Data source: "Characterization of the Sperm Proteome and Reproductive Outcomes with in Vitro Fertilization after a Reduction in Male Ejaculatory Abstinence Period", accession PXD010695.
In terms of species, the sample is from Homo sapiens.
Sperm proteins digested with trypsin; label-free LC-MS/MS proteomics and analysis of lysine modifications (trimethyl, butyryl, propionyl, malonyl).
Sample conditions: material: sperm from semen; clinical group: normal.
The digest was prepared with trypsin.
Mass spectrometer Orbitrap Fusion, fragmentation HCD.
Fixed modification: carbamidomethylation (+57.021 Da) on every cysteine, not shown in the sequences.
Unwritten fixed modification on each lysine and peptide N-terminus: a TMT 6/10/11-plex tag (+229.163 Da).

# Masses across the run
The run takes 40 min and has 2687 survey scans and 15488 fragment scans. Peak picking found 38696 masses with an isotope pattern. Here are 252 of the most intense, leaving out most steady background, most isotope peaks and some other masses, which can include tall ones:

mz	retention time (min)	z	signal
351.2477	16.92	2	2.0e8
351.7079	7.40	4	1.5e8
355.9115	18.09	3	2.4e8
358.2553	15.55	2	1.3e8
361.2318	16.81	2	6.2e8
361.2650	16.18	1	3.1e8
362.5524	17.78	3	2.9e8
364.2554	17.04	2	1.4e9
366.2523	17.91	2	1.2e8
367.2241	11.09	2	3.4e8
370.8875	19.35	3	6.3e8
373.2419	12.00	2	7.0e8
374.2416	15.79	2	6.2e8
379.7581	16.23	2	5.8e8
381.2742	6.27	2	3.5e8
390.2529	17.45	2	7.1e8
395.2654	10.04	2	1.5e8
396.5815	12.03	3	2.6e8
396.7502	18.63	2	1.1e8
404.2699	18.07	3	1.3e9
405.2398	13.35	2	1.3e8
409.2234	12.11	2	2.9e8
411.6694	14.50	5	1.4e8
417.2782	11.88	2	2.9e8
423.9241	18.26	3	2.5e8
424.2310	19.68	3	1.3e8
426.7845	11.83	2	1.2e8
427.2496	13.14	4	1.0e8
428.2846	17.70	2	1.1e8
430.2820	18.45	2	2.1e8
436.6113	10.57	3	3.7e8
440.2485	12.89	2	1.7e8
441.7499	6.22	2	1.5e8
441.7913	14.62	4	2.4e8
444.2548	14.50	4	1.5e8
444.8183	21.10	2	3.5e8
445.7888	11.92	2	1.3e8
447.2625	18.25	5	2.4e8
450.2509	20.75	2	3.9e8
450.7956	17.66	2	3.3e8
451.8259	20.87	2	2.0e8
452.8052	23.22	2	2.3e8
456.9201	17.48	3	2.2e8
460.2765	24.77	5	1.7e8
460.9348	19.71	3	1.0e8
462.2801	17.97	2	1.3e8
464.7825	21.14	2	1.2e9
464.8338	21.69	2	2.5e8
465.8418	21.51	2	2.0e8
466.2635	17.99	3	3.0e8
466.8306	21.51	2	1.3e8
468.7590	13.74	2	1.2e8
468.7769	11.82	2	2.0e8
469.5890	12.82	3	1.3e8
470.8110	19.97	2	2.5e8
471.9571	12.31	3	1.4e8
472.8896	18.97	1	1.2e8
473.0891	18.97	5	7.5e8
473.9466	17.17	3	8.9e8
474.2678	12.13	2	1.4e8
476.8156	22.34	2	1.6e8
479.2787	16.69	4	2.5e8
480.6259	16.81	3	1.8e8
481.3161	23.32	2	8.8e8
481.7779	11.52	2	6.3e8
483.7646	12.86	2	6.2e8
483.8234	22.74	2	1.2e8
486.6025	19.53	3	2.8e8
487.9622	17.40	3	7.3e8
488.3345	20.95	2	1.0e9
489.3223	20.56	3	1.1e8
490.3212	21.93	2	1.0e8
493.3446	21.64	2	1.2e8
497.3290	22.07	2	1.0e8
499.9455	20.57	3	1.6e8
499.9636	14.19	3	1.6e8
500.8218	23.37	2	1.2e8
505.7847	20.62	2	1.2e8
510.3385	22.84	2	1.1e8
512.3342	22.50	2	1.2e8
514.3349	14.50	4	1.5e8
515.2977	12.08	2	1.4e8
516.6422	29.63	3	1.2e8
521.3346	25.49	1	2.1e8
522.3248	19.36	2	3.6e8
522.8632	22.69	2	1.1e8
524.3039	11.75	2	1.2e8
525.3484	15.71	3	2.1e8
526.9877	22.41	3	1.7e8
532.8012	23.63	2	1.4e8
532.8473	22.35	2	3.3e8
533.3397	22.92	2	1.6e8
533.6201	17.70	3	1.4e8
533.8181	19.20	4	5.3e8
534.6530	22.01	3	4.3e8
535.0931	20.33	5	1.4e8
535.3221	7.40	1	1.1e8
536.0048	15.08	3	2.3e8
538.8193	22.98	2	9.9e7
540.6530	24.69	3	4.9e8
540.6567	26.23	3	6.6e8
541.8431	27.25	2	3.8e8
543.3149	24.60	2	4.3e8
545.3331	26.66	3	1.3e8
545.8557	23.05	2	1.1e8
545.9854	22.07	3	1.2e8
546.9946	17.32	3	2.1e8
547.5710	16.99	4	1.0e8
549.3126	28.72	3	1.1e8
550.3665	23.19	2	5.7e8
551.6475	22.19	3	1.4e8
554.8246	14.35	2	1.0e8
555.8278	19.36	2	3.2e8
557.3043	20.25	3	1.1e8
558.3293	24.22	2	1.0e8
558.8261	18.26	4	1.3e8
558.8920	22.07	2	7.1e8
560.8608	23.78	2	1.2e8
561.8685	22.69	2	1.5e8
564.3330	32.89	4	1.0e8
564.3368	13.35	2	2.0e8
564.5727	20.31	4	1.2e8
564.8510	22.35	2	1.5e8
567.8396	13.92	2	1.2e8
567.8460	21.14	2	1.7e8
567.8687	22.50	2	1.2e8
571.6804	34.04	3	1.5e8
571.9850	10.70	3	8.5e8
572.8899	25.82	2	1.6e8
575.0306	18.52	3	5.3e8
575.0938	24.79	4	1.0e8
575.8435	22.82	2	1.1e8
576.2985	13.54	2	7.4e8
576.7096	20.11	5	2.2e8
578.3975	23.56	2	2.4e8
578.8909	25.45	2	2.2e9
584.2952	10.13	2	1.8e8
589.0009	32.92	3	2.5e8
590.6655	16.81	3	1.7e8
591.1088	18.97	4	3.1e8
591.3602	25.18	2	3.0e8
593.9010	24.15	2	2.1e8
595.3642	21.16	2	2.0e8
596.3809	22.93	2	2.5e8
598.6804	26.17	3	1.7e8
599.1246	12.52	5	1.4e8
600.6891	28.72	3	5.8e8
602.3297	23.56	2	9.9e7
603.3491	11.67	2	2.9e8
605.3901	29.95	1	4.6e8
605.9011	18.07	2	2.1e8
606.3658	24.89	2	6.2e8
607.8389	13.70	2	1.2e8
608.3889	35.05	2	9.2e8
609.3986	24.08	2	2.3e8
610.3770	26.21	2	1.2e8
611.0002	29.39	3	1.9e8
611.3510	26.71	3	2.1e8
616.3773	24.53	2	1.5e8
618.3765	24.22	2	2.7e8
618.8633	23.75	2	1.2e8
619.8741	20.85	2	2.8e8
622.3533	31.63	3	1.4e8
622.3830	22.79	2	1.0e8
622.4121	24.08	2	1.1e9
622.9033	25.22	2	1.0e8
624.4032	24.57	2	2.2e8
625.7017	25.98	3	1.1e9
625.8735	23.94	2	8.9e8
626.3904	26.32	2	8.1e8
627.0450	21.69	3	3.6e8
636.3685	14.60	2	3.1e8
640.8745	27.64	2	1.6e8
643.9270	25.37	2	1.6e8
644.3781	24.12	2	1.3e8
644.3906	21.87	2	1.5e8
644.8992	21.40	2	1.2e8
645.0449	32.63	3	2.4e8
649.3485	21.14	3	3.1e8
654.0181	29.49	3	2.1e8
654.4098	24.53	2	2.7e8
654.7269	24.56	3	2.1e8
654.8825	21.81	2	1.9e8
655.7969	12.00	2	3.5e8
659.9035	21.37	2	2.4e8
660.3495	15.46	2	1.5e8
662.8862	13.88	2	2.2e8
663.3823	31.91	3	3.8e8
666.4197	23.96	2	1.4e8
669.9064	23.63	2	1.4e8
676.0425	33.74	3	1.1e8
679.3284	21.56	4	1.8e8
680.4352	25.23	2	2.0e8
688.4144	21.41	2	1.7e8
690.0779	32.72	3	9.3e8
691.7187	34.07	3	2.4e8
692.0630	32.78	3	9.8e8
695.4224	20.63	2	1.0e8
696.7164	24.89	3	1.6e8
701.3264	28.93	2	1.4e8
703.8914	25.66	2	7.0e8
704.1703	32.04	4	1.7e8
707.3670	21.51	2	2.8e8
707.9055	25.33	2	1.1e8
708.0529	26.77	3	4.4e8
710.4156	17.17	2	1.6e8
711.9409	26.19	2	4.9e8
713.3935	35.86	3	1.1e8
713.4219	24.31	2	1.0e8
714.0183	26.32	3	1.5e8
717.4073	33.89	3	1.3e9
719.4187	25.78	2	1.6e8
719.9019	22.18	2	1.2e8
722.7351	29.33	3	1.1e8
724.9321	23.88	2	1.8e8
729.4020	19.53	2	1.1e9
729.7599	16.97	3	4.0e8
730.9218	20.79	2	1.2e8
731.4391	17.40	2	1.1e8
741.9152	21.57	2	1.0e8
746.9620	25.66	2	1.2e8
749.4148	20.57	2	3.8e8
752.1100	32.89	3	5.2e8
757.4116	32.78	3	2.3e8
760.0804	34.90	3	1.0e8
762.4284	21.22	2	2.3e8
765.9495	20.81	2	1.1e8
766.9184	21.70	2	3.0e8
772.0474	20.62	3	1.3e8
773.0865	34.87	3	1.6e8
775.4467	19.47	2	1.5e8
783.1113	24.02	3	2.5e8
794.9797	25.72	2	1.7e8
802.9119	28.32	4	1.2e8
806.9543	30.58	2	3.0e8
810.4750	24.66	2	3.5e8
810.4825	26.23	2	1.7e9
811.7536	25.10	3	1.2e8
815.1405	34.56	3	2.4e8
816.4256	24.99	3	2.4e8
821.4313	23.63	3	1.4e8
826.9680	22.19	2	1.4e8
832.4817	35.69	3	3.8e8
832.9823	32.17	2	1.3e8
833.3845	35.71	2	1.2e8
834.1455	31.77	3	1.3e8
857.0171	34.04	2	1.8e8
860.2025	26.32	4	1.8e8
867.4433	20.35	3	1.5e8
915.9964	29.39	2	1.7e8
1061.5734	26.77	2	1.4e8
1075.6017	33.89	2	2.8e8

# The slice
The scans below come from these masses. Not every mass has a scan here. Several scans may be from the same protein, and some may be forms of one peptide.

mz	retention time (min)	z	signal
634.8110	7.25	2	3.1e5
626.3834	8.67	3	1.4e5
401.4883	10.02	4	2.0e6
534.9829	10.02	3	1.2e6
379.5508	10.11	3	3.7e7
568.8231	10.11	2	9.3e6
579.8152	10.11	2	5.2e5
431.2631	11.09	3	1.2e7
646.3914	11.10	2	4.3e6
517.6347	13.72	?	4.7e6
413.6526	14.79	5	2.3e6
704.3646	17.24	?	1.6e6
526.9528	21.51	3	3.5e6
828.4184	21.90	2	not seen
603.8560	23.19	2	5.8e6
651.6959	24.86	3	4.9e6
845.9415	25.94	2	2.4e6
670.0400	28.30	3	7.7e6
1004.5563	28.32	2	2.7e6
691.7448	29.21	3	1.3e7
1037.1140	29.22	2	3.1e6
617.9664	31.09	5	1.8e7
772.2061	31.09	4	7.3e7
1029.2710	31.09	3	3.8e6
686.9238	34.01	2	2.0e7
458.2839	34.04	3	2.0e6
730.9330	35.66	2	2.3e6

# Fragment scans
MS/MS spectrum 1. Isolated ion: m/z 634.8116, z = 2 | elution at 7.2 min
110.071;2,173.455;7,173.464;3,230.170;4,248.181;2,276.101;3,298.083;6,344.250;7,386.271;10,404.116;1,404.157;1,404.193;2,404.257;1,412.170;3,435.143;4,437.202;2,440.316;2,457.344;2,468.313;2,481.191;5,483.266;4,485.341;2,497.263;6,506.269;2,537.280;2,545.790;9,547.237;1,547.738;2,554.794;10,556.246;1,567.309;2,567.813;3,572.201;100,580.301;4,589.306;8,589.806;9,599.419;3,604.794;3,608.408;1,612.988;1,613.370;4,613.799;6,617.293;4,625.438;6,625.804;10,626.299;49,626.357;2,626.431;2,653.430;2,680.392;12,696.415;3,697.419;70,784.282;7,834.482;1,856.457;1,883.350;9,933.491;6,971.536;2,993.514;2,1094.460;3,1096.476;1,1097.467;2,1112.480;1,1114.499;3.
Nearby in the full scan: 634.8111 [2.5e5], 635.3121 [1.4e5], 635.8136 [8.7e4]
Best candidate: not identified

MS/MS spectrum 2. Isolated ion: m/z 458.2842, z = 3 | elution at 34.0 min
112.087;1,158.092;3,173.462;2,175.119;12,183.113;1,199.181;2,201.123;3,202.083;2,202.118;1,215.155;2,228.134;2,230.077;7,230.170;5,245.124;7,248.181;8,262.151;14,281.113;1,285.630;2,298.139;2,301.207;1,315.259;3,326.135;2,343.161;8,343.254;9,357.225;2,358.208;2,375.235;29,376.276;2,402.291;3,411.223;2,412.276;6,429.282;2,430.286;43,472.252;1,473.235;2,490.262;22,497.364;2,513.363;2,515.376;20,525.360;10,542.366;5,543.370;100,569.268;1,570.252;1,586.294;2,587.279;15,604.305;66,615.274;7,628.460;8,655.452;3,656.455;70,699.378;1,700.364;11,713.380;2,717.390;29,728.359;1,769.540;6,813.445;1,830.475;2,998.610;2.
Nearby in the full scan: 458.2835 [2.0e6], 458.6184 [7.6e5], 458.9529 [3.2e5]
Best candidate: LSLLLNDISR
Confidence: 99%
Protein: Pachytene checkpoint protein 2 homolog (TRIP13, Q15645)
Ions assigned:
m/z 112.087: imm R-NH3
m/z 158.092: y1-NH3
m/z 175.119: y1
m/z 183.113: internal SL-H2O
m/z 201.123: internal SL
m/z 202.083: internal ND-CO
m/z 228.134: internal LN
m/z 230.077: internal ND
m/z 230.170: whole tag
m/z 245.124: y2-NH3
m/z 262.151: y2
m/z 315.259: a1
m/z 343.161: internal LND
m/z 343.254: b1
m/z 357.225: y3-H2O
m/z 358.208: y3-NH3
m/z 375.235: y3
m/z 402.291: a2
m/z 412.276: b2-H2O
m/z 430.286: b2
m/z 472.252: y4-H2O
m/z 473.235: y4-NH3
m/z 490.262: y4
m/z 515.376: a3
m/z 525.360: b3-H2O
m/z 543.370: b3
m/z 586.294: y5-H2O
m/z 587.279: y5-NH3
m/z 604.305: y5
m/z 628.460: a4
m/z 656.455: b4
m/z 699.378: y6-H2O
m/z 700.364: y6-NH3
m/z 717.390: y6
m/z 769.540: b5
m/z 813.445: y7-NH3
m/z 830.475: y7
m/z 998.610: b7

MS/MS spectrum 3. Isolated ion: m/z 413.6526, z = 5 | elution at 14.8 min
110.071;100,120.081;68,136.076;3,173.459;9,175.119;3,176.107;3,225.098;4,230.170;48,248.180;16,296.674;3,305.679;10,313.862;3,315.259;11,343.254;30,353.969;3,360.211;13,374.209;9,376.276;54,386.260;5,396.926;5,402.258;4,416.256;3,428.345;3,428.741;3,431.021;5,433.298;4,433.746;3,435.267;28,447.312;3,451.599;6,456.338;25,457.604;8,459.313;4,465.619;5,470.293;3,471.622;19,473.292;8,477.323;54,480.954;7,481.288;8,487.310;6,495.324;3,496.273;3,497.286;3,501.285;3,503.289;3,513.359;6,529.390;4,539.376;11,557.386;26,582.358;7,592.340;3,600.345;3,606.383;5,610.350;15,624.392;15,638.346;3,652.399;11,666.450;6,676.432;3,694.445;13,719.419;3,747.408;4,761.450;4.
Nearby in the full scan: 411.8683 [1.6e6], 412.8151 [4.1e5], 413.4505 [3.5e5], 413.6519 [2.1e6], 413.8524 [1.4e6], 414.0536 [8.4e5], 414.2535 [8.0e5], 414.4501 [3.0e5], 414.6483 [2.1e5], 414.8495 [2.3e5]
Best candidate: LLTHHKDHFTK
Confidence: 99%
Protein: T-complex protein 1 subunit beta (CCT2, P78371)
Ions assigned:
m/z 110.071: imm H
m/z 120.081: imm F
m/z 230.170: whole tag
m/z 315.259: a1
m/z 343.254: b1
m/z 376.276: y1
m/z 396.926: b6^3
m/z 416.256: b5^2
m/z 428.345: a2
m/z 435.267: b7^3
m/z 456.338: b2
m/z 457.604: y7^3
m/z 459.313: y2-H2O
m/z 473.292: internal KD
m/z 477.323: y2
m/z 480.954: b8^3
m/z 481.288: b8^3 13C
m/z 495.324: internal HK
m/z 503.289: y8^3
m/z 529.390: a3
m/z 539.376: b3-H2O
m/z 557.386: b3
m/z 606.383: y3-H2O
m/z 610.350: internal HKD
m/z 624.392: y3
m/z 652.399: b7^2
m/z 666.450: a4
m/z 676.432: b4-H2O
m/z 694.445: b4
m/z 747.408: internal HHKD
m/z 761.450: y4

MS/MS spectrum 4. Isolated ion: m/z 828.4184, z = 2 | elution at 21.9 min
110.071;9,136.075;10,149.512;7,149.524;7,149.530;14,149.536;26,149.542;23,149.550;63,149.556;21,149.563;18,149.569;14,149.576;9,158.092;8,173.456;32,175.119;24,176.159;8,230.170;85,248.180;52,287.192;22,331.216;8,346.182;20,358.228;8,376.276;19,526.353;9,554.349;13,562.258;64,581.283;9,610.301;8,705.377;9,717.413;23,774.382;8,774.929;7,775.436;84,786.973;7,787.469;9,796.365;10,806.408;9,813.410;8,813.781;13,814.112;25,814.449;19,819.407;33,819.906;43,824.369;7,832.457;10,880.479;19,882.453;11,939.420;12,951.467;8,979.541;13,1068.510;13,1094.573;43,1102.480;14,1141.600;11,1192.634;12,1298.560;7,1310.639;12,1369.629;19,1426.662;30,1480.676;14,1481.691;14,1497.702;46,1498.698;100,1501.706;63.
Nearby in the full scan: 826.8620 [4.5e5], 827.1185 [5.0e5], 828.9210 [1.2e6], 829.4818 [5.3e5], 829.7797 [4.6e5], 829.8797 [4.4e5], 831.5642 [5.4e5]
Best candidate: GPGLYYVDSEGNR
Confidence: 99%
Protein: Proteasome subunit beta type-5 (PSMB5, P28074)
Ions assigned:
m/z 136.075: imm Y
m/z 158.092: y1-NH3
m/z 175.119: y1
m/z 230.170: whole tag
m/z 287.192: b1
m/z 346.182: y3
m/z 526.353: a4
m/z 554.349: b4
m/z 562.258: y5
m/z 717.413: b5
m/z 819.407: precursor-H2O^2
m/z 819.906: precursor-NH3^2
m/z 880.479: b6
m/z 939.420: y8
m/z 979.541: b7
m/z 1094.573: b8
m/z 1102.480: y9
m/z 1310.639: b10
m/z 1369.629: y12

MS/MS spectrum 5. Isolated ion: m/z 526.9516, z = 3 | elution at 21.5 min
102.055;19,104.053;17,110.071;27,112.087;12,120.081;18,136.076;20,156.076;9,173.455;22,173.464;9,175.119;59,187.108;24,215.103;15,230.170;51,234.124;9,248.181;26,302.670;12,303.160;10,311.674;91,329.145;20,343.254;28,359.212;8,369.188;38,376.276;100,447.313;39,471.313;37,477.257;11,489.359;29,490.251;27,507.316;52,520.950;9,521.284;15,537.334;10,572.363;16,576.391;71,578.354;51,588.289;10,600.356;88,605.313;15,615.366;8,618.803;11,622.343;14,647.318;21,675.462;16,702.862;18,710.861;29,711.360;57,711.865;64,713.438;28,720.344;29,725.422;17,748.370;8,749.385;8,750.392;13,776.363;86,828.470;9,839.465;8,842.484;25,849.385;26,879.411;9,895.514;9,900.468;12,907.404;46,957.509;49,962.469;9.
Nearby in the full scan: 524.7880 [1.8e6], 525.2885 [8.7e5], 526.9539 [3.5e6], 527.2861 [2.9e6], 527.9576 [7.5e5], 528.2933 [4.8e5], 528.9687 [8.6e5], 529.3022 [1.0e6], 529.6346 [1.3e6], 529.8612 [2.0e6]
Best candidate: LQELEDQYRR
Confidence: 99%
Protein: Kinesin-like protein KIF1A (KIF1A, Q12756)
Ions assigned:
m/z 102.055: imm E
m/z 112.087: imm R-NH3
m/z 136.076: imm Y
m/z 175.119: y1
m/z 230.170: whole tag
m/z 303.160: y4-NH3^2
m/z 311.674: y4^2
m/z 343.254: b1
m/z 369.188: y5^2
m/z 471.313: b2
m/z 477.257: y3-NH3
m/z 490.251: y7^2
m/z 520.950: precursor-H2O^3
m/z 521.284: precursor-H2O^3 13C
m/z 572.363: a3
m/z 600.356: b3
m/z 605.313: y4-NH3
m/z 618.803: y9^2
m/z 622.343: y4
m/z 713.438: b4
m/z 720.344: y5-NH3
m/z 842.484: b5
m/z 849.385: y6-NH3
m/z 957.509: b6
m/z 962.469: y7-NH3

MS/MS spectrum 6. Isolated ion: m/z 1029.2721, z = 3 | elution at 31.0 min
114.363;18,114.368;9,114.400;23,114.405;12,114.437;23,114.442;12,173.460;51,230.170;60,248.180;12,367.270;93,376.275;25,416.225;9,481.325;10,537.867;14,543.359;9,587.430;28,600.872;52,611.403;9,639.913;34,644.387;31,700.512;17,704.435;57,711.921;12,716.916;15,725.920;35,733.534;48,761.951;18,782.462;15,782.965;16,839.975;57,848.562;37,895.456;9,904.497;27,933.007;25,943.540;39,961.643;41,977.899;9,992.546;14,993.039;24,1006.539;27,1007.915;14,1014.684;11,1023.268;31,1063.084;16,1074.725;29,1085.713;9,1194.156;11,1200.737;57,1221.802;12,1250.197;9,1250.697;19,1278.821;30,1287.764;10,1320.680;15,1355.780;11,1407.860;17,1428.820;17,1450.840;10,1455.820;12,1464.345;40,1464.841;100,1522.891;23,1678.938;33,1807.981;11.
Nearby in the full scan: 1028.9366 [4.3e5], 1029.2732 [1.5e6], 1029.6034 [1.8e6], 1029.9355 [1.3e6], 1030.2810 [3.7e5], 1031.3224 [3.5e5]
Best candidate: KLGGSLADSYLDEGFLLDKK
Confidence: 99%
Protein: T-complex protein 1 subunit beta (CCT2, P78371)
Ions assigned:
m/z 230.170: whole tag
m/z 367.270: y2^2
m/z 376.275: y1
m/z 481.325: y4^2
m/z 537.867: y5^2
m/z 543.359: b7^2
m/z 587.430: b1
m/z 600.872: b8^2
m/z 611.403: y6^2
m/z 639.913: y7^2
m/z 644.387: b9^2
m/z 700.512: b2
m/z 704.435: y8^2
m/z 716.916: b10-H2O^2
m/z 725.920: b10^2
m/z 733.534: y2
m/z 761.951: y9^2
m/z 782.462: b11^2
m/z 782.965: b11^2 13C
m/z 839.975: b12^2
m/z 848.562: y3
m/z 904.497: b13^2
m/z 933.007: b14^2
m/z 943.540: y12^2
m/z 961.643: y4
m/z 992.546: y13-NH3^2
m/z 993.039: y13-NH3^2 13C
m/z 1006.539: b15^2
m/z 1014.684: b6
m/z 1023.268: precursor-H2O^3
m/z 1063.084: b16^2
m/z 1074.725: y5
m/z 1085.713: b7
m/z 1200.737: b8
m/z 1221.802: y6
m/z 1250.197: y19^2
m/z 1250.697: y19^2 13C
m/z 1278.821: y7
m/z 1287.764: b9
m/z 1355.780: b19^2
m/z 1407.860: y8
m/z 1450.840: b10
m/z 1522.891: y9
m/z 1678.938: b12
m/z 1807.981: b13

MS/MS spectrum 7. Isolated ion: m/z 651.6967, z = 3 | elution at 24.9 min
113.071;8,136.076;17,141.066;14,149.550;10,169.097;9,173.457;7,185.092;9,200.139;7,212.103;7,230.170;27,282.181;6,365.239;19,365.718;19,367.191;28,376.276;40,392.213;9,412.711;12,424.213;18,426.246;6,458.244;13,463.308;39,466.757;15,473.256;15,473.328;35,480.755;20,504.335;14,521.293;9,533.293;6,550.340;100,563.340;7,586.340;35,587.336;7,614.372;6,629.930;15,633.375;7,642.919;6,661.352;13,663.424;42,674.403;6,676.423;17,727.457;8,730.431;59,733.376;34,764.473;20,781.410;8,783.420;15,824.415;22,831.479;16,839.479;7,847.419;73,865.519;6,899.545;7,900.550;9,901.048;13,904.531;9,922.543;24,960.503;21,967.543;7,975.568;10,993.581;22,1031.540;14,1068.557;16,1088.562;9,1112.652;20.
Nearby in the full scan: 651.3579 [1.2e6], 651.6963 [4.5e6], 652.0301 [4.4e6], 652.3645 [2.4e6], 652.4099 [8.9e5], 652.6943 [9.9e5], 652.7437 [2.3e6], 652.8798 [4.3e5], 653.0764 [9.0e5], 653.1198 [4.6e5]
Best candidate: QDLM[Oxidation]NIAGTTLSSK
Confidence: 99%
Protein: T-complex protein 1 subunit beta (CCT2, P78371)
Ions assigned:
m/z 230.170: whole tag
m/z 376.276: y1
m/z 463.308: y2
m/z 473.256: b2
m/z 550.340: y3
m/z 586.340: b3
m/z 663.424: y4
m/z 733.376: b4
m/z 764.473: y5
m/z 783.420: b5-CH4SO
m/z 847.419: b5
m/z 865.519: y6
m/z 904.531: y7-H2O
m/z 922.543: y7
m/z 960.503: b6
m/z 967.543: b7-CH4SO
m/z 975.568: y8-H2O
m/z 993.581: y8
m/z 1031.540: b7
m/z 1088.562: b8

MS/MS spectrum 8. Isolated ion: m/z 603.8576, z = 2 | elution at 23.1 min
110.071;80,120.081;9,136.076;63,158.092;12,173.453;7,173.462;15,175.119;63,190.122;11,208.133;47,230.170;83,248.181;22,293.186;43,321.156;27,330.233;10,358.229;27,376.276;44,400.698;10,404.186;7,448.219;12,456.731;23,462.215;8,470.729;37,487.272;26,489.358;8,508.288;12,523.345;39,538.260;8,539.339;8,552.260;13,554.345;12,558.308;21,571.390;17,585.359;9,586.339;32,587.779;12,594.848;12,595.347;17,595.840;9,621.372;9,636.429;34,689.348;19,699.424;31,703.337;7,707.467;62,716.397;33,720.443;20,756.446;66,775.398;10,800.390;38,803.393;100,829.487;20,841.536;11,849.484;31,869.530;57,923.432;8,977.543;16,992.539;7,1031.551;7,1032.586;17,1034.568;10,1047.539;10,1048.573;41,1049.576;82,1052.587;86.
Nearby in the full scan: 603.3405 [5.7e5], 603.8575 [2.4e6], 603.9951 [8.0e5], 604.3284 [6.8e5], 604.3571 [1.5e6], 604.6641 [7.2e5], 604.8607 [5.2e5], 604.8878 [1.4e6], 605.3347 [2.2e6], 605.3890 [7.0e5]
Best candidate: QEVLGLYR
Confidence: 99%
Protein: LYR motif-containing protein 1 (LYRM1, O43325)
Ions assigned:
m/z 136.076: imm Y
m/z 158.092: y1-NH3
m/z 175.119: y1
m/z 230.170: whole tag
m/z 321.156: y2-NH3
m/z 330.233: a1
m/z 358.229: b1
m/z 487.272: b2
m/z 508.288: y4
m/z 586.339: b3
m/z 594.848: precursor-H2O^2
m/z 595.347: precursor-NH3^2
m/z 621.372: y5
m/z 699.424: b4
m/z 720.443: y6
m/z 756.446: b5
m/z 841.536: a6
m/z 849.484: y7
m/z 869.530: b6
m/z 1032.586: b7

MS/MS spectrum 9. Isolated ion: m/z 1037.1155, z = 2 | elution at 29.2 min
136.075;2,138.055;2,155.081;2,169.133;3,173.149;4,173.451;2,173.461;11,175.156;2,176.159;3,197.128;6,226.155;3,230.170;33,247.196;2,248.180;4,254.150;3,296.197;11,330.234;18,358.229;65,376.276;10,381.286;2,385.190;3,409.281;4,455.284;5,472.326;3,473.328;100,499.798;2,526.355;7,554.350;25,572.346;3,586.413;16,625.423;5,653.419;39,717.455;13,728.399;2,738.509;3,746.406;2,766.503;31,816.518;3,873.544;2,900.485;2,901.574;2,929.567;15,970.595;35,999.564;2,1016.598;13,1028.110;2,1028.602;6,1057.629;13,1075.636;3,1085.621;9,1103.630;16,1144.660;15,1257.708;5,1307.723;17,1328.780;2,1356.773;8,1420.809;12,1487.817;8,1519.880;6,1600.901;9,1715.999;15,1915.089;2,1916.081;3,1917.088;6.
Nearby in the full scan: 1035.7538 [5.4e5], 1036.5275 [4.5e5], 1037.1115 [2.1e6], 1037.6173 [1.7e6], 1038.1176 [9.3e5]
Best candidate: QPVVIYSSPGVMLPK
Confidence: 99%
Protein: Carnitine O-acetyltransferase (CRAT, P43155)
Ions assigned:
m/z 136.075: imm Y
m/z 155.081: internal PG
m/z 169.133: internal PV-CO
m/z 197.128: internal PV
m/z 230.170: whole tag
m/z 254.150: internal PGV
m/z 296.197: internal PVV
m/z 330.234: a1
m/z 358.229: b1
m/z 376.276: y1
m/z 385.190: internal PGVM
m/z 409.281: internal PVVI
m/z 455.284: b2
m/z 473.328: y2
m/z 526.355: a3
m/z 554.350: b3
m/z 572.346: internal PVVIY
m/z 586.413: y3
m/z 625.423: a4
m/z 653.419: b4
m/z 717.455: y4
m/z 738.509: a5
m/z 766.503: b5
m/z 816.518: y5
m/z 873.544: y6
m/z 901.574: a6
m/z 929.567: b6
m/z 970.595: y7
m/z 999.564: b7-NH3
m/z 1016.598: b7
m/z 1028.110: precursor-H2O^2
m/z 1028.602: precursor-NH3^2
m/z 1057.629: y8
m/z 1075.636: a8
m/z 1085.621: b8-H2O
m/z 1103.630: b8
m/z 1144.660: y9
m/z 1257.708: b10
m/z 1307.723: y10
m/z 1328.780: a11
m/z 1356.773: b11
m/z 1420.809: y11
m/z 1487.817: b12
m/z 1519.880: y12
m/z 1600.901: b13
m/z 1715.999: y14

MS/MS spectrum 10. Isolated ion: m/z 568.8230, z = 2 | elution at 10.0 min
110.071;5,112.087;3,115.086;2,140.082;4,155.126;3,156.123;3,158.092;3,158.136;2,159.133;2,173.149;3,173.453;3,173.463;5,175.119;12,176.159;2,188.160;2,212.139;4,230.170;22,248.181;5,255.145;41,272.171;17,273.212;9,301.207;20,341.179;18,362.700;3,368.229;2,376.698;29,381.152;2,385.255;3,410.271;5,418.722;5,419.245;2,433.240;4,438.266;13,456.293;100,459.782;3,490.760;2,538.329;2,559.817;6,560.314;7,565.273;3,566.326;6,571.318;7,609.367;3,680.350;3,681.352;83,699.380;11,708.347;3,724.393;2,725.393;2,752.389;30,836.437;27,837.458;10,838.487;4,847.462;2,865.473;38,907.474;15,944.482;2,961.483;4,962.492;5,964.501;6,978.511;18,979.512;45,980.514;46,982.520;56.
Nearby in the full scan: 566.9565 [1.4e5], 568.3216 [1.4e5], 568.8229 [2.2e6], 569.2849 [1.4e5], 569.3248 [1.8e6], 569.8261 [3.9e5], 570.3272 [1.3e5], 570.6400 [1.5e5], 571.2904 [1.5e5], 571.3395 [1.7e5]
Best candidate: AHQDALPR
Confidence: 99%
Protein: Carnitine O-acetyltransferase (CRAT, P43155)
Ions assigned:
m/z 110.071: imm H
m/z 112.087: imm R-NH3
m/z 158.092: y1-NH3
m/z 175.119: y1
m/z 230.170: whole tag
m/z 255.145: y2-NH3
m/z 272.171: y2
m/z 273.212: a1
m/z 301.207: b1
m/z 341.179: b4^2
m/z 368.229: y3-NH3
m/z 376.698: b5^2
m/z 381.152: internal HQD
m/z 385.255: y3
m/z 410.271: a2
m/z 418.722: y7^2
m/z 433.240: b6^2
m/z 438.266: b2
m/z 456.293: y4
m/z 538.329: a3
m/z 559.817: precursor-H2O^2
m/z 560.314: precursor-NH3^2
m/z 566.326: b3
m/z 571.318: y5
m/z 681.352: b4
m/z 699.380: y6
m/z 724.393: a5
m/z 752.389: b5
m/z 836.437: y7
m/z 847.462: b6-H2O
m/z 865.473: b6

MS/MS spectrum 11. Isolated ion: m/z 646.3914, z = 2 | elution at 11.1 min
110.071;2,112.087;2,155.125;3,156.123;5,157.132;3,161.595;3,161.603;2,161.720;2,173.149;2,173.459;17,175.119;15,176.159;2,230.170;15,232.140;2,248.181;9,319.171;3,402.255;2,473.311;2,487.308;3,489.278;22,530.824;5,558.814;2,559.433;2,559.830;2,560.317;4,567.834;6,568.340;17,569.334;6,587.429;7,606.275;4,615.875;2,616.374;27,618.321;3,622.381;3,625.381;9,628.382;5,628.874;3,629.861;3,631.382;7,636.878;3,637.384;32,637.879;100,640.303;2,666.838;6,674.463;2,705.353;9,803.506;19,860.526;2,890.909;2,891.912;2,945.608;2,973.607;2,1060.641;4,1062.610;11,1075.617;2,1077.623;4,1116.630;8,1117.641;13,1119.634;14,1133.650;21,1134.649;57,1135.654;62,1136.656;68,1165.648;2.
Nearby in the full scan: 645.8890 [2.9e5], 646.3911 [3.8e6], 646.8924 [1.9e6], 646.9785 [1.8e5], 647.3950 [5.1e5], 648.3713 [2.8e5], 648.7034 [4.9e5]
Best candidate: KSEGLSGR
Confidence: 99%
Protein: Pachytene checkpoint protein 2 homolog (TRIP13, Q15645)
Ions assigned:
m/z 112.087: imm R-NH3
m/z 175.119: y1
m/z 230.170: whole tag
m/z 232.140: y2
m/z 319.171: y3
m/z 487.308: b5^2
m/z 489.278: y5
m/z 530.824: b6^2
m/z 559.433: a1
m/z 587.429: b1
m/z 618.321: y6
m/z 637.384: precursor-H2O^2
m/z 637.879: precursor-NH3^2
m/z 674.463: b2
m/z 705.353: y7
m/z 803.506: b3
m/z 860.526: b4
m/z 945.608: a5
m/z 973.607: b5
m/z 1060.641: b6

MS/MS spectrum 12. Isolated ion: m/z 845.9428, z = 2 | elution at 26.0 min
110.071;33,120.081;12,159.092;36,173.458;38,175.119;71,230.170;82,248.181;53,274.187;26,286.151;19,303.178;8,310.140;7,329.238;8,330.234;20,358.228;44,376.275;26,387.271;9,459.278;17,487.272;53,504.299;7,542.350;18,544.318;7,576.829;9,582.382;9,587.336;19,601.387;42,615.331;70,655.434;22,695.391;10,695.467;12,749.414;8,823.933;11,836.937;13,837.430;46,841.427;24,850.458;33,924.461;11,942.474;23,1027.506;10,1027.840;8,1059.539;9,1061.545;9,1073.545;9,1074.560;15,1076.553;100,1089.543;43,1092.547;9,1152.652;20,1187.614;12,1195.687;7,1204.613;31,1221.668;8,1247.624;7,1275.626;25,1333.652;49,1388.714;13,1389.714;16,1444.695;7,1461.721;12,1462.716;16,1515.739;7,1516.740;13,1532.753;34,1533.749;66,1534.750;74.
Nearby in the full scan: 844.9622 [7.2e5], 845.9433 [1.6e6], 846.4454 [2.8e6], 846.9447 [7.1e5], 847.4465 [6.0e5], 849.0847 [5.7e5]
Best candidate: QEQPETFWIQR
Confidence: 99%
Protein: Sperm-associated antigen 8 (SPAG8, Q99932)
Ions assigned:
m/z 120.081: imm F
m/z 159.092: imm W
m/z 175.119: y1
m/z 230.170: whole tag
m/z 286.151: y2-NH3
m/z 303.178: y2
m/z 330.234: a1
m/z 358.228: b1
m/z 459.278: a2
m/z 487.272: b2
m/z 587.336: a3
m/z 615.331: b3
m/z 749.414: y5
m/z 836.937: precursor-H2O^2
m/z 837.430: precursor-NH3^2
m/z 841.427: b5
m/z 850.458: y6
m/z 924.461: b6-H2O
m/z 942.474: b6
m/z 1061.545: a7
m/z 1076.553: y8
m/z 1089.543: b7
m/z 1204.613: y9
m/z 1247.624: a8
m/z 1275.626: b8
m/z 1333.652: y10
m/z 1388.714: b9
m/z 1389.714: b9 13C

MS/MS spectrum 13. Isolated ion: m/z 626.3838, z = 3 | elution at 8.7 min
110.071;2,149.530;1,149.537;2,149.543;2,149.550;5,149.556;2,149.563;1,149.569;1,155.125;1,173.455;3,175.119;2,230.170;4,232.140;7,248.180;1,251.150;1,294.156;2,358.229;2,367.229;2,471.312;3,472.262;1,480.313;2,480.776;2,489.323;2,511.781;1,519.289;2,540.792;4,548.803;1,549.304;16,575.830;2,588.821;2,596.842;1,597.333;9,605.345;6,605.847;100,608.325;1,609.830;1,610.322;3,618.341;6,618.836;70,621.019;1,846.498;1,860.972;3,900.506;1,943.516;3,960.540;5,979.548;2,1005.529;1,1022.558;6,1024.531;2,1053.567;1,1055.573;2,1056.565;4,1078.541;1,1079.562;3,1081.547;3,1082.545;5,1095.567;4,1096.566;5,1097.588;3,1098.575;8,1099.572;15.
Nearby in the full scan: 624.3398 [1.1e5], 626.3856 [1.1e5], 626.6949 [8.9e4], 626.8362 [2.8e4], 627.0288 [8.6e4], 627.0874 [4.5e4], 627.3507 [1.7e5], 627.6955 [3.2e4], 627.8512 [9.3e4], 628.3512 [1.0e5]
Best candidate: not identified

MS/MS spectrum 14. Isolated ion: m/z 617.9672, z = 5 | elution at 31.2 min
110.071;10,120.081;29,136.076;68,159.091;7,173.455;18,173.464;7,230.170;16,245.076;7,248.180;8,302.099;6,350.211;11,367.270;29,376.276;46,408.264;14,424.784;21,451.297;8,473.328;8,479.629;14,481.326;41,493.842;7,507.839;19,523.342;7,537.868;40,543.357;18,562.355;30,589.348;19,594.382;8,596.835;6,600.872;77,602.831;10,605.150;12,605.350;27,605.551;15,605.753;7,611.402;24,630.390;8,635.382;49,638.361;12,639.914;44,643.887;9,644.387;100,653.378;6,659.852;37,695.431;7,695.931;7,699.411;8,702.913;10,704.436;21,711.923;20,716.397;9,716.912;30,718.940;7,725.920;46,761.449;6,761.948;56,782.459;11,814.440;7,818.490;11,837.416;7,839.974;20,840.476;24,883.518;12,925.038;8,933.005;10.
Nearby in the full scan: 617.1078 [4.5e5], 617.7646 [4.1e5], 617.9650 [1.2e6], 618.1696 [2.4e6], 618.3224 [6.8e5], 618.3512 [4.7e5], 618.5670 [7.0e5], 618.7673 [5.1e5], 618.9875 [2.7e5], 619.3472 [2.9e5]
The same neutral mass as scan 6, in a different charge state and at about the same time. The peaks in common include scan 6's y1, y2^2, y4^2, y5^2, y6^2, y7^2, y8^2 and y9^2.
Best candidate: KLGGSLADSYLDEGFLLDKK
Confidence: 99%
Protein: T-complex protein 1 subunit beta (CCT2, P78371)
Ions assigned:
m/z 120.081: imm F
m/z 136.076: imm Y
m/z 230.170: whole tag
m/z 245.076: internal DE
m/z 302.099: internal DEG
m/z 367.270: y2^2
m/z 376.276: y1
m/z 424.784: y3^2
m/z 451.297: b5^2
m/z 481.326: y4^2
m/z 507.839: b6^2
m/z 537.868: y5^2
m/z 543.357: b7^2
m/z 600.872: b8^2
m/z 611.402: y6^2
m/z 635.382: b9-H2O^2
m/z 639.914: y7^2
m/z 644.387: b9^2
m/z 695.431: y8-H2O^2
m/z 695.931: y8-H2O^2 13C
m/z 704.436: y8^2
m/z 716.912: b10-H2O^2
m/z 725.920: b10^2
m/z 761.948: y9^2
m/z 782.459: b11^2
m/z 818.490: y10^2
m/z 839.974: b12^2
m/z 840.476: b12^2 13C
m/z 933.005: b14^2

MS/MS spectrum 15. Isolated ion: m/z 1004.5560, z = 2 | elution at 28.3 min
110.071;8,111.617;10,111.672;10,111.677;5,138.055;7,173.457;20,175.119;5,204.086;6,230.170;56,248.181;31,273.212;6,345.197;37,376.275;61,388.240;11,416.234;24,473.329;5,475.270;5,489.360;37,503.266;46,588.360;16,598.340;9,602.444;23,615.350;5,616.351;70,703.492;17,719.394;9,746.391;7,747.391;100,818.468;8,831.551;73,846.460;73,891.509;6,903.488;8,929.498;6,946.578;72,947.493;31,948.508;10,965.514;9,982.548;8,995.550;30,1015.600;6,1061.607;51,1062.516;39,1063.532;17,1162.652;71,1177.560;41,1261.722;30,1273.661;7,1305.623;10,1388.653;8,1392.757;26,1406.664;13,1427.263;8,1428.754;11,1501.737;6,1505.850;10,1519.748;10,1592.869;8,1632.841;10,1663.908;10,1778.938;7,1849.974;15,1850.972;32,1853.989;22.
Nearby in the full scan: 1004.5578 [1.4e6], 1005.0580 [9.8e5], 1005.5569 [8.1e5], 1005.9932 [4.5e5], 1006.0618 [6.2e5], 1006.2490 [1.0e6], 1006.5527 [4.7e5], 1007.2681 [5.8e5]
Best candidate: DASLMVTN[Deamidated]DGATILK
Confidence: 99%
Protein: T-complex protein 1 subunit beta (CCT2, P78371)
Ions assigned:
m/z 230.170: whole tag
m/z 345.197: b1
m/z 376.275: y1
m/z 388.240: a2
m/z 416.234: b2
m/z 475.270: a3
m/z 489.360: y2
m/z 503.266: b3
m/z 598.340: b4-H2O
m/z 602.444: y3
m/z 616.351: b4
m/z 703.492: y4
m/z 719.394: a5
m/z 747.391: b5
m/z 818.468: a6
m/z 831.551: y6
m/z 846.460: b6
m/z 929.498: b7-H2O
m/z 946.578: y7
m/z 995.550: precursor-H2O^2
m/z 1061.607: y8
m/z 1162.652: y9
m/z 1177.560: b9
m/z 1261.722: y10
m/z 1305.623: b11
m/z 1388.653: b12-H2O
m/z 1392.757: y11
m/z 1406.664: b12
m/z 1501.737: b13-H2O
m/z 1505.850: y12
m/z 1519.748: b13
m/z 1592.869: y13
m/z 1632.841: b14
m/z 1663.908: y14

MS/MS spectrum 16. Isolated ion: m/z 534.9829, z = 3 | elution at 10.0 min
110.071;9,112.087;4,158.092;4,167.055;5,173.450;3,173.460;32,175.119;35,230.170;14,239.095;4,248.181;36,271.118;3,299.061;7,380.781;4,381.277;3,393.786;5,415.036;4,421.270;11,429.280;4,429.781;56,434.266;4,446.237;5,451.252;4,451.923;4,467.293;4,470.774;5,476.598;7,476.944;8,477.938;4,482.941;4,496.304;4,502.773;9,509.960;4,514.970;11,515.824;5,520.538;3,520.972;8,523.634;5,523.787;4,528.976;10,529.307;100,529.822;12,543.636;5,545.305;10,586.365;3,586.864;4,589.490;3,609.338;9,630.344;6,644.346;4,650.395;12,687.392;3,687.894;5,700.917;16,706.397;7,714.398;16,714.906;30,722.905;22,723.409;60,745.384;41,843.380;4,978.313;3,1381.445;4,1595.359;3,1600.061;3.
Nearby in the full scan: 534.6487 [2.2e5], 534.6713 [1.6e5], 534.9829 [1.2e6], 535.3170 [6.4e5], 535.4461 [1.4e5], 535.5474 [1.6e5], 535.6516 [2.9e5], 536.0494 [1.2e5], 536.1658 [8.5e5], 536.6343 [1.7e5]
Best candidate: RKDAEIQER
Confidence: 98%
Protein: cGMP-dependent protein kinase 2 (PRKG2, Q13237)
Ions assigned:
m/z 112.087: imm R-NH3
m/z 158.092: y1-NH3
m/z 175.119: y1
m/z 230.170: whole tag
m/z 421.270: b3-NH3^2
m/z 429.781: b3^2
m/z 528.976: precursor-H2O^3
m/z 529.307: precursor-NH3^3
m/z 529.822: b5^2
m/z 545.305: y4
m/z 586.365: b6^2
m/z 586.864: b6^2 13C
m/z 609.338: y8^2
m/z 650.395: b7^2
m/z 706.397: b8-NH3^2
m/z 745.384: y6
m/z 843.380: y7-NH3

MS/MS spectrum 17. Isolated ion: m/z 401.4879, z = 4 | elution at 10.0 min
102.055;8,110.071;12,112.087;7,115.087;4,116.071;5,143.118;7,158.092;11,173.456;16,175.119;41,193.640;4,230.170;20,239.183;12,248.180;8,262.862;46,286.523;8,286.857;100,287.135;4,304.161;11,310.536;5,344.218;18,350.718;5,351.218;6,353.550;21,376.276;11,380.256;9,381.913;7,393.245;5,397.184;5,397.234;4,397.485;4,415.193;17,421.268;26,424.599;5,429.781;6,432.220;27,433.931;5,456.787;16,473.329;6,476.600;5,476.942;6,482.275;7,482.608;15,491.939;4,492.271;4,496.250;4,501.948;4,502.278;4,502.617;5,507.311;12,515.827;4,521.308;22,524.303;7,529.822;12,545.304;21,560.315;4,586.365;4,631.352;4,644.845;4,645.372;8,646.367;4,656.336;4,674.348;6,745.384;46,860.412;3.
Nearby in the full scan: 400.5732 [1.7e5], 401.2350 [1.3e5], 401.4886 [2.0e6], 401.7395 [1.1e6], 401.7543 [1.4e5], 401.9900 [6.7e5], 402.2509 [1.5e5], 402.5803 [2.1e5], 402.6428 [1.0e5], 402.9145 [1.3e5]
The same neutral mass as scan 16, at another charge and at about the same time. The peaks in common include scan 16's b3^2, b5^2, b6^2, y1, y4 and y6.
Best candidate: RKDAEIQER
Confidence: 99%
Protein: cGMP-dependent protein kinase 2 (PRKG2, Q13237)
Ions assigned:
m/z 102.055: imm E
m/z 112.087: imm R-NH3
m/z 158.092: y1-NH3
m/z 175.119: y1
m/z 193.640: b1^2
m/z 230.170: whole tag
m/z 286.857: b3^3
m/z 287.135: y2-NH3
m/z 304.161: y2
m/z 310.536: b4^3
m/z 353.550: b5^3
m/z 397.234: precursor-NH3^4
m/z 397.485: precursor-NH3^4 13C
m/z 415.193: y3-NH3
m/z 421.268: b3-NH3^2
m/z 429.781: b3^2
m/z 432.220: y3
m/z 433.931: b7^3
m/z 456.787: b4-NH3^2
m/z 476.942: b8^3
m/z 521.308: b5-NH3^2
m/z 529.822: b5^2
m/z 545.304: y4
m/z 586.365: b6^2
m/z 656.336: y5-H2O
m/z 674.348: y5
m/z 745.384: y6
m/z 860.412: y7

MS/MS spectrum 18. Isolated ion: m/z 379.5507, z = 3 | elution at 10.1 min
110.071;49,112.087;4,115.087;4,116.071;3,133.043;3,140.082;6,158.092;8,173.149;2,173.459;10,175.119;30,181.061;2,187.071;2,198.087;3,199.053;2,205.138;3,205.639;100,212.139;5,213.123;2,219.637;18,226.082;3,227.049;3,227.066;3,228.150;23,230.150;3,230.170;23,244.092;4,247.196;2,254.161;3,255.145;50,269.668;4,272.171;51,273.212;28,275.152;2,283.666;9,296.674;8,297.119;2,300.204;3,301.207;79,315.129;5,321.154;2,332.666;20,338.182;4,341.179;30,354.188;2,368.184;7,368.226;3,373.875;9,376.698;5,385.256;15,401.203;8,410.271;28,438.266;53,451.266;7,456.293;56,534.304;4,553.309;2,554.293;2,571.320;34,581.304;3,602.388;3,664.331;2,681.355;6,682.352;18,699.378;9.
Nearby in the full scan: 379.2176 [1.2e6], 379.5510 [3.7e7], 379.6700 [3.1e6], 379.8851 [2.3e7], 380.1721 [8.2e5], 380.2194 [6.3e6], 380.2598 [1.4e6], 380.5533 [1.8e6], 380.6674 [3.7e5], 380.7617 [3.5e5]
Same neutral mass as scan 10, in a different charge state and at about the same time. Shared peaks include that scan's b4^2, b5^2, y1, y2, y3, y4, y5 and y6.
Best candidate: AHQDALPR
Confidence: 99%
Protein: Carnitine O-acetyltransferase (CRAT, P43155)
Ions assigned:
m/z 110.071: imm H
m/z 112.087: imm R-NH3
m/z 158.092: y1-NH3
m/z 175.119: y1
m/z 187.071: internal DA
m/z 219.637: b2^2
m/z 230.170: whole tag
m/z 244.092: internal QD
m/z 254.161: y2-H2O
m/z 255.145: y2-NH3
m/z 272.171: y2
m/z 273.212: a1
m/z 275.152: b3-NH3^2
m/z 283.666: b3^2
m/z 301.207: b1
m/z 315.129: internal QDA
m/z 332.666: b4-NH3^2
m/z 341.179: b4^2
m/z 368.184: b5-NH3^2
m/z 368.226: y3-NH3
m/z 373.875: precursor-NH3^3
m/z 376.698: b5^2
m/z 385.256: y3
m/z 410.271: a2
m/z 438.266: b2
m/z 456.293: y4
m/z 553.309: y5-H2O
m/z 554.293: y5-NH3
m/z 571.320: y5
m/z 664.331: b4-NH3
m/z 681.355: b4
m/z 682.352: y6-NH3
m/z 699.378: y6

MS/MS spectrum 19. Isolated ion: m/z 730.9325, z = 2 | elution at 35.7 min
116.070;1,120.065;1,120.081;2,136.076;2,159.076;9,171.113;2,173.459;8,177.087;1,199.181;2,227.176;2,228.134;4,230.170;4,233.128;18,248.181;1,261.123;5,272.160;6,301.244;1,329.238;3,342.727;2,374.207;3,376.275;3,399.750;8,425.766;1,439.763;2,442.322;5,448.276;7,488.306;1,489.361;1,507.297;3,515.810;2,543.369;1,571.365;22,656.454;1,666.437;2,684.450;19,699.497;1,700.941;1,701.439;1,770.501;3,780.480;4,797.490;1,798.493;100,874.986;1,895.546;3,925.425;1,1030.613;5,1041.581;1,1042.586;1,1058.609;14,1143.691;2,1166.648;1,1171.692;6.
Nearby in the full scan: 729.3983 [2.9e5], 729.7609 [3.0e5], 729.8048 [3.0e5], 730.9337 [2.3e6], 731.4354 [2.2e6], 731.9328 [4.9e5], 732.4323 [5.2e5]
Best candidate: VIEINPYLLGT
Confidence: 99%
Protein: Proteasome subunit beta type-5 (PSMB5, P28074) (or a close relative)
Ions assigned:
m/z 120.065: y1
m/z 136.076: imm Y
m/z 159.076: y2-H2O
m/z 171.113: internal LG
m/z 177.087: y2
m/z 199.181: internal LL-CO
m/z 227.176: internal LL
m/z 228.134: internal IN
m/z 230.170: whole tag
m/z 233.128: internal PY-CO
m/z 261.123: internal PY
m/z 272.160: y3-H2O
m/z 301.244: a1
m/z 329.238: b1
m/z 374.207: internal PYL
m/z 442.322: b2
m/z 543.369: a3
m/z 571.365: b3
m/z 656.454: a4
m/z 666.437: b4-H2O
m/z 684.450: b4
m/z 770.501: a5
m/z 780.480: b5-H2O
m/z 798.493: b5
m/z 895.546: b6
m/z 1030.613: a7
m/z 1041.581: b7-NH3
m/z 1042.586: b7-NH3 13C
m/z 1058.609: b7
m/z 1143.691: a8
m/z 1171.692: b8

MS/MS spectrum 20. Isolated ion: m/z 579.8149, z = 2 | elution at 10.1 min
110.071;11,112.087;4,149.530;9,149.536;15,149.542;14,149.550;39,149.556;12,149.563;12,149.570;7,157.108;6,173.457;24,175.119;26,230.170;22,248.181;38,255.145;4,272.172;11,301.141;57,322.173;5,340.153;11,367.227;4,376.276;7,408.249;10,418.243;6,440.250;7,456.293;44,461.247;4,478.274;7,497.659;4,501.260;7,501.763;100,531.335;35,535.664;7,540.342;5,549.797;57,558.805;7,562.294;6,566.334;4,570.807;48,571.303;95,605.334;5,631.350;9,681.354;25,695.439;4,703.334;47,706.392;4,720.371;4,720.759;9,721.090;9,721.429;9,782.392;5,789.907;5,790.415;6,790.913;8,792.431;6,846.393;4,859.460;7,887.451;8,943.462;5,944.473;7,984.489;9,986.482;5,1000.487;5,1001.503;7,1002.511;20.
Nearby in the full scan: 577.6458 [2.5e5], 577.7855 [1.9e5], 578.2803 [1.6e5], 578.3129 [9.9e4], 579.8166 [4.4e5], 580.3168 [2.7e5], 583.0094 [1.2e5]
Relative to scan 10, the neutral mass is about 21.98 Da heavier. Shared peaks include that scan's y1, y2 and y4. Shifted by that mass: that scan's b4 to 703.334, b6 to 887.451.
Best candidate: AHQDALPR with a sodium ion in place of a proton (+21.982 Da); the site is not settled
Confidence: 65%
Protein: Carnitine O-acetyltransferase (CRAT, P43155), if the peptide is right
Ions assigned:
m/z 110.071: imm H
m/z 112.087: imm R-NH3
m/z 157.108: y1-H2O
m/z 175.119: y1
m/z 230.170: whole tag
m/z 255.145: y2-NH3
m/z 272.172: y2
m/z 456.293: y4
m/z 570.807: precursor-H2O^2
m/z 571.303: precursor-NH3^2
m/z 703.334: b4
m/z 859.460: a6
m/z 887.451: b6

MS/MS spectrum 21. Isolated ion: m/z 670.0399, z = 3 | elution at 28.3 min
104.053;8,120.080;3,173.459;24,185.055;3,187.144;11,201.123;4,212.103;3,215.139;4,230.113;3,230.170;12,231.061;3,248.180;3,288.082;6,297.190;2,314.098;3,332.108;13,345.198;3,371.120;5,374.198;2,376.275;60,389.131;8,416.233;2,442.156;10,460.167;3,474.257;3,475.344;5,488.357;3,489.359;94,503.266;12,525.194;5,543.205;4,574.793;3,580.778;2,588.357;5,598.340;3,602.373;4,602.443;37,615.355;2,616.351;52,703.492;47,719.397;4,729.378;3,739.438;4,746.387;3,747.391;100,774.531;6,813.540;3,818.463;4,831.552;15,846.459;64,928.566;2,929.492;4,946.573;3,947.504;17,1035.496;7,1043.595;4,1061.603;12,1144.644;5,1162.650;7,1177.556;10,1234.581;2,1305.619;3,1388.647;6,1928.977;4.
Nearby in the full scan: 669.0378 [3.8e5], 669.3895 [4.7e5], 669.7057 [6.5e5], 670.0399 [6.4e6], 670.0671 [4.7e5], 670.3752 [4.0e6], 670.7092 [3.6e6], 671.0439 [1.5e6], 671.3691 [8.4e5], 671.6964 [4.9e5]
The same neutral mass as scan 15, in a different charge state and at about the same time. Shared peaks include that scan's y1, y2, y3, y4, y6, y7, y8 and y9.
Best candidate: DASLMVTN[Deamidated]DGATILK
Confidence: 99%
Protein: T-complex protein 1 subunit beta (CCT2, P78371)
Ions assigned:
m/z 104.053: imm M
m/z 187.144: internal TI-CO
m/z 201.123: internal SL
m/z 212.103: internal GAT-H2O
m/z 215.139: internal TI
m/z 230.113: internal GAT
m/z 230.170: whole tag
m/z 231.061: internal N[Deamidated]D
m/z 288.082: internal N[Deamidated]DG
m/z 314.098: internal TN[Deamidated]D-H2O
m/z 332.108: internal TN[Deamidated]D
m/z 345.198: b1
m/z 376.275: y1
m/z 389.131: internal TN[Deamidated]DG
m/z 416.233: b2
m/z 489.359: y2
m/z 503.266: b3
m/z 588.357: a4
m/z 598.340: b4-H2O
m/z 602.443: y3
m/z 616.351: b4
m/z 703.492: y4
m/z 719.397: a5
m/z 729.378: b5-H2O
m/z 747.391: b5
m/z 774.531: y5
m/z 813.540: y6-H2O
m/z 818.463: a6
m/z 831.552: y6
m/z 846.459: b6
m/z 928.566: y7-H2O
m/z 929.492: b7-H2O
m/z 946.573: y7
m/z 947.504: b7
m/z 1043.595: y8-H2O
m/z 1061.603: y8
m/z 1144.644: y9-H2O
m/z 1162.650: y9
m/z 1177.556: b9
m/z 1234.581: b10
m/z 1305.619: b11
m/z 1388.647: b12-H2O

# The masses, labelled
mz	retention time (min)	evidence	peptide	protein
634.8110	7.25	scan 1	unknown	-
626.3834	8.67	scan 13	unknown	-
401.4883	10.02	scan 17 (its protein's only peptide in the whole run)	RKDAEIQER	PRKG2 (rests on one peptide)
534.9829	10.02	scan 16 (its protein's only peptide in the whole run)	RKDAEIQER	PRKG2 (rests on one peptide)
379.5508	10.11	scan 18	AHQDALPR	CRAT
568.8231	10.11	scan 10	AHQDALPR	CRAT
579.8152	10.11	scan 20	AHQDALPR + a sodium ion in place of a proton (+21.982 Da) (site open) (uncertain)	CRAT, if the peptide is right
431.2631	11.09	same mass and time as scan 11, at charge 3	KSEGLSGR	TRIP13
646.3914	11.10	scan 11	KSEGLSGR	TRIP13
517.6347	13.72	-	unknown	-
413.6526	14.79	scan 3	LLTHHKDHFTK	CCT2
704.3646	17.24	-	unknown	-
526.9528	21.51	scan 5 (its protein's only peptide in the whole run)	LQELEDQYRR	KIF1A (rests on one peptide)
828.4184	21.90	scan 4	GPGLYYVDSEGNR	PSMB5
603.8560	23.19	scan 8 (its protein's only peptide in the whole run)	QEVLGLYR	LYRM1 (rests on one peptide)
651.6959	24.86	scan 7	QDLM[Oxidation]NIAGTTLSSK	CCT2
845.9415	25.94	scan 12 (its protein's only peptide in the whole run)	QEQPETFWIQR	SPAG8 (rests on one peptide)
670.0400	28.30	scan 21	DASLMVTN[Deamidated]DGATILK	CCT2
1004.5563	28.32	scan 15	DASLMVTN[Deamidated]DGATILK	CCT2
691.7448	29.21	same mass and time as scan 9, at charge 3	QPVVIYSSPGVMLPK	CRAT
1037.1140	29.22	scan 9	QPVVIYSSPGVMLPK	CRAT
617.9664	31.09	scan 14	KLGGSLADSYLDEGFLLDKK	CCT2
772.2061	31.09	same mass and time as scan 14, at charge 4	KLGGSLADSYLDEGFLLDKK	CCT2
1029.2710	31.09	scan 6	KLGGSLADSYLDEGFLLDKK	CCT2
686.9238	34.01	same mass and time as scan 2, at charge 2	LSLLLNDISR	TRIP13
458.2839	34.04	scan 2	LSLLLNDISR	TRIP13
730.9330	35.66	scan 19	VIEINPYLLGT	PSMB5 (or a close relative)

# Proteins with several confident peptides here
- Scans 2 and 11: 2 peptides of Pachytene checkpoint protein 2 homolog (TRIP13, Q15645). These scans cover residues 369-386 of its 432 residues.
- Scans 3, 6, 7, 14, 15 and 21: 4 peptides of T-complex protein 1 subunit beta (CCT2, P78371). These scans cover residues 58-72, 157-181 and 204-223 of its 535 residues.
- Scans 4 and 19: 2 peptides of Proteasome subunit beta type-5 (PSMB5, P28074). These scans cover residues 93-103 and 167-179 of its 263 residues. 1 of the peptides could also come from a close relative.
- Scans 9, 10 and 18: 2 peptides of Carnitine O-acetyltransferase (CRAT, P43155). These scans cover residues 30-37 and 112-126 of its 626 residues. Scan 20 may belong here too.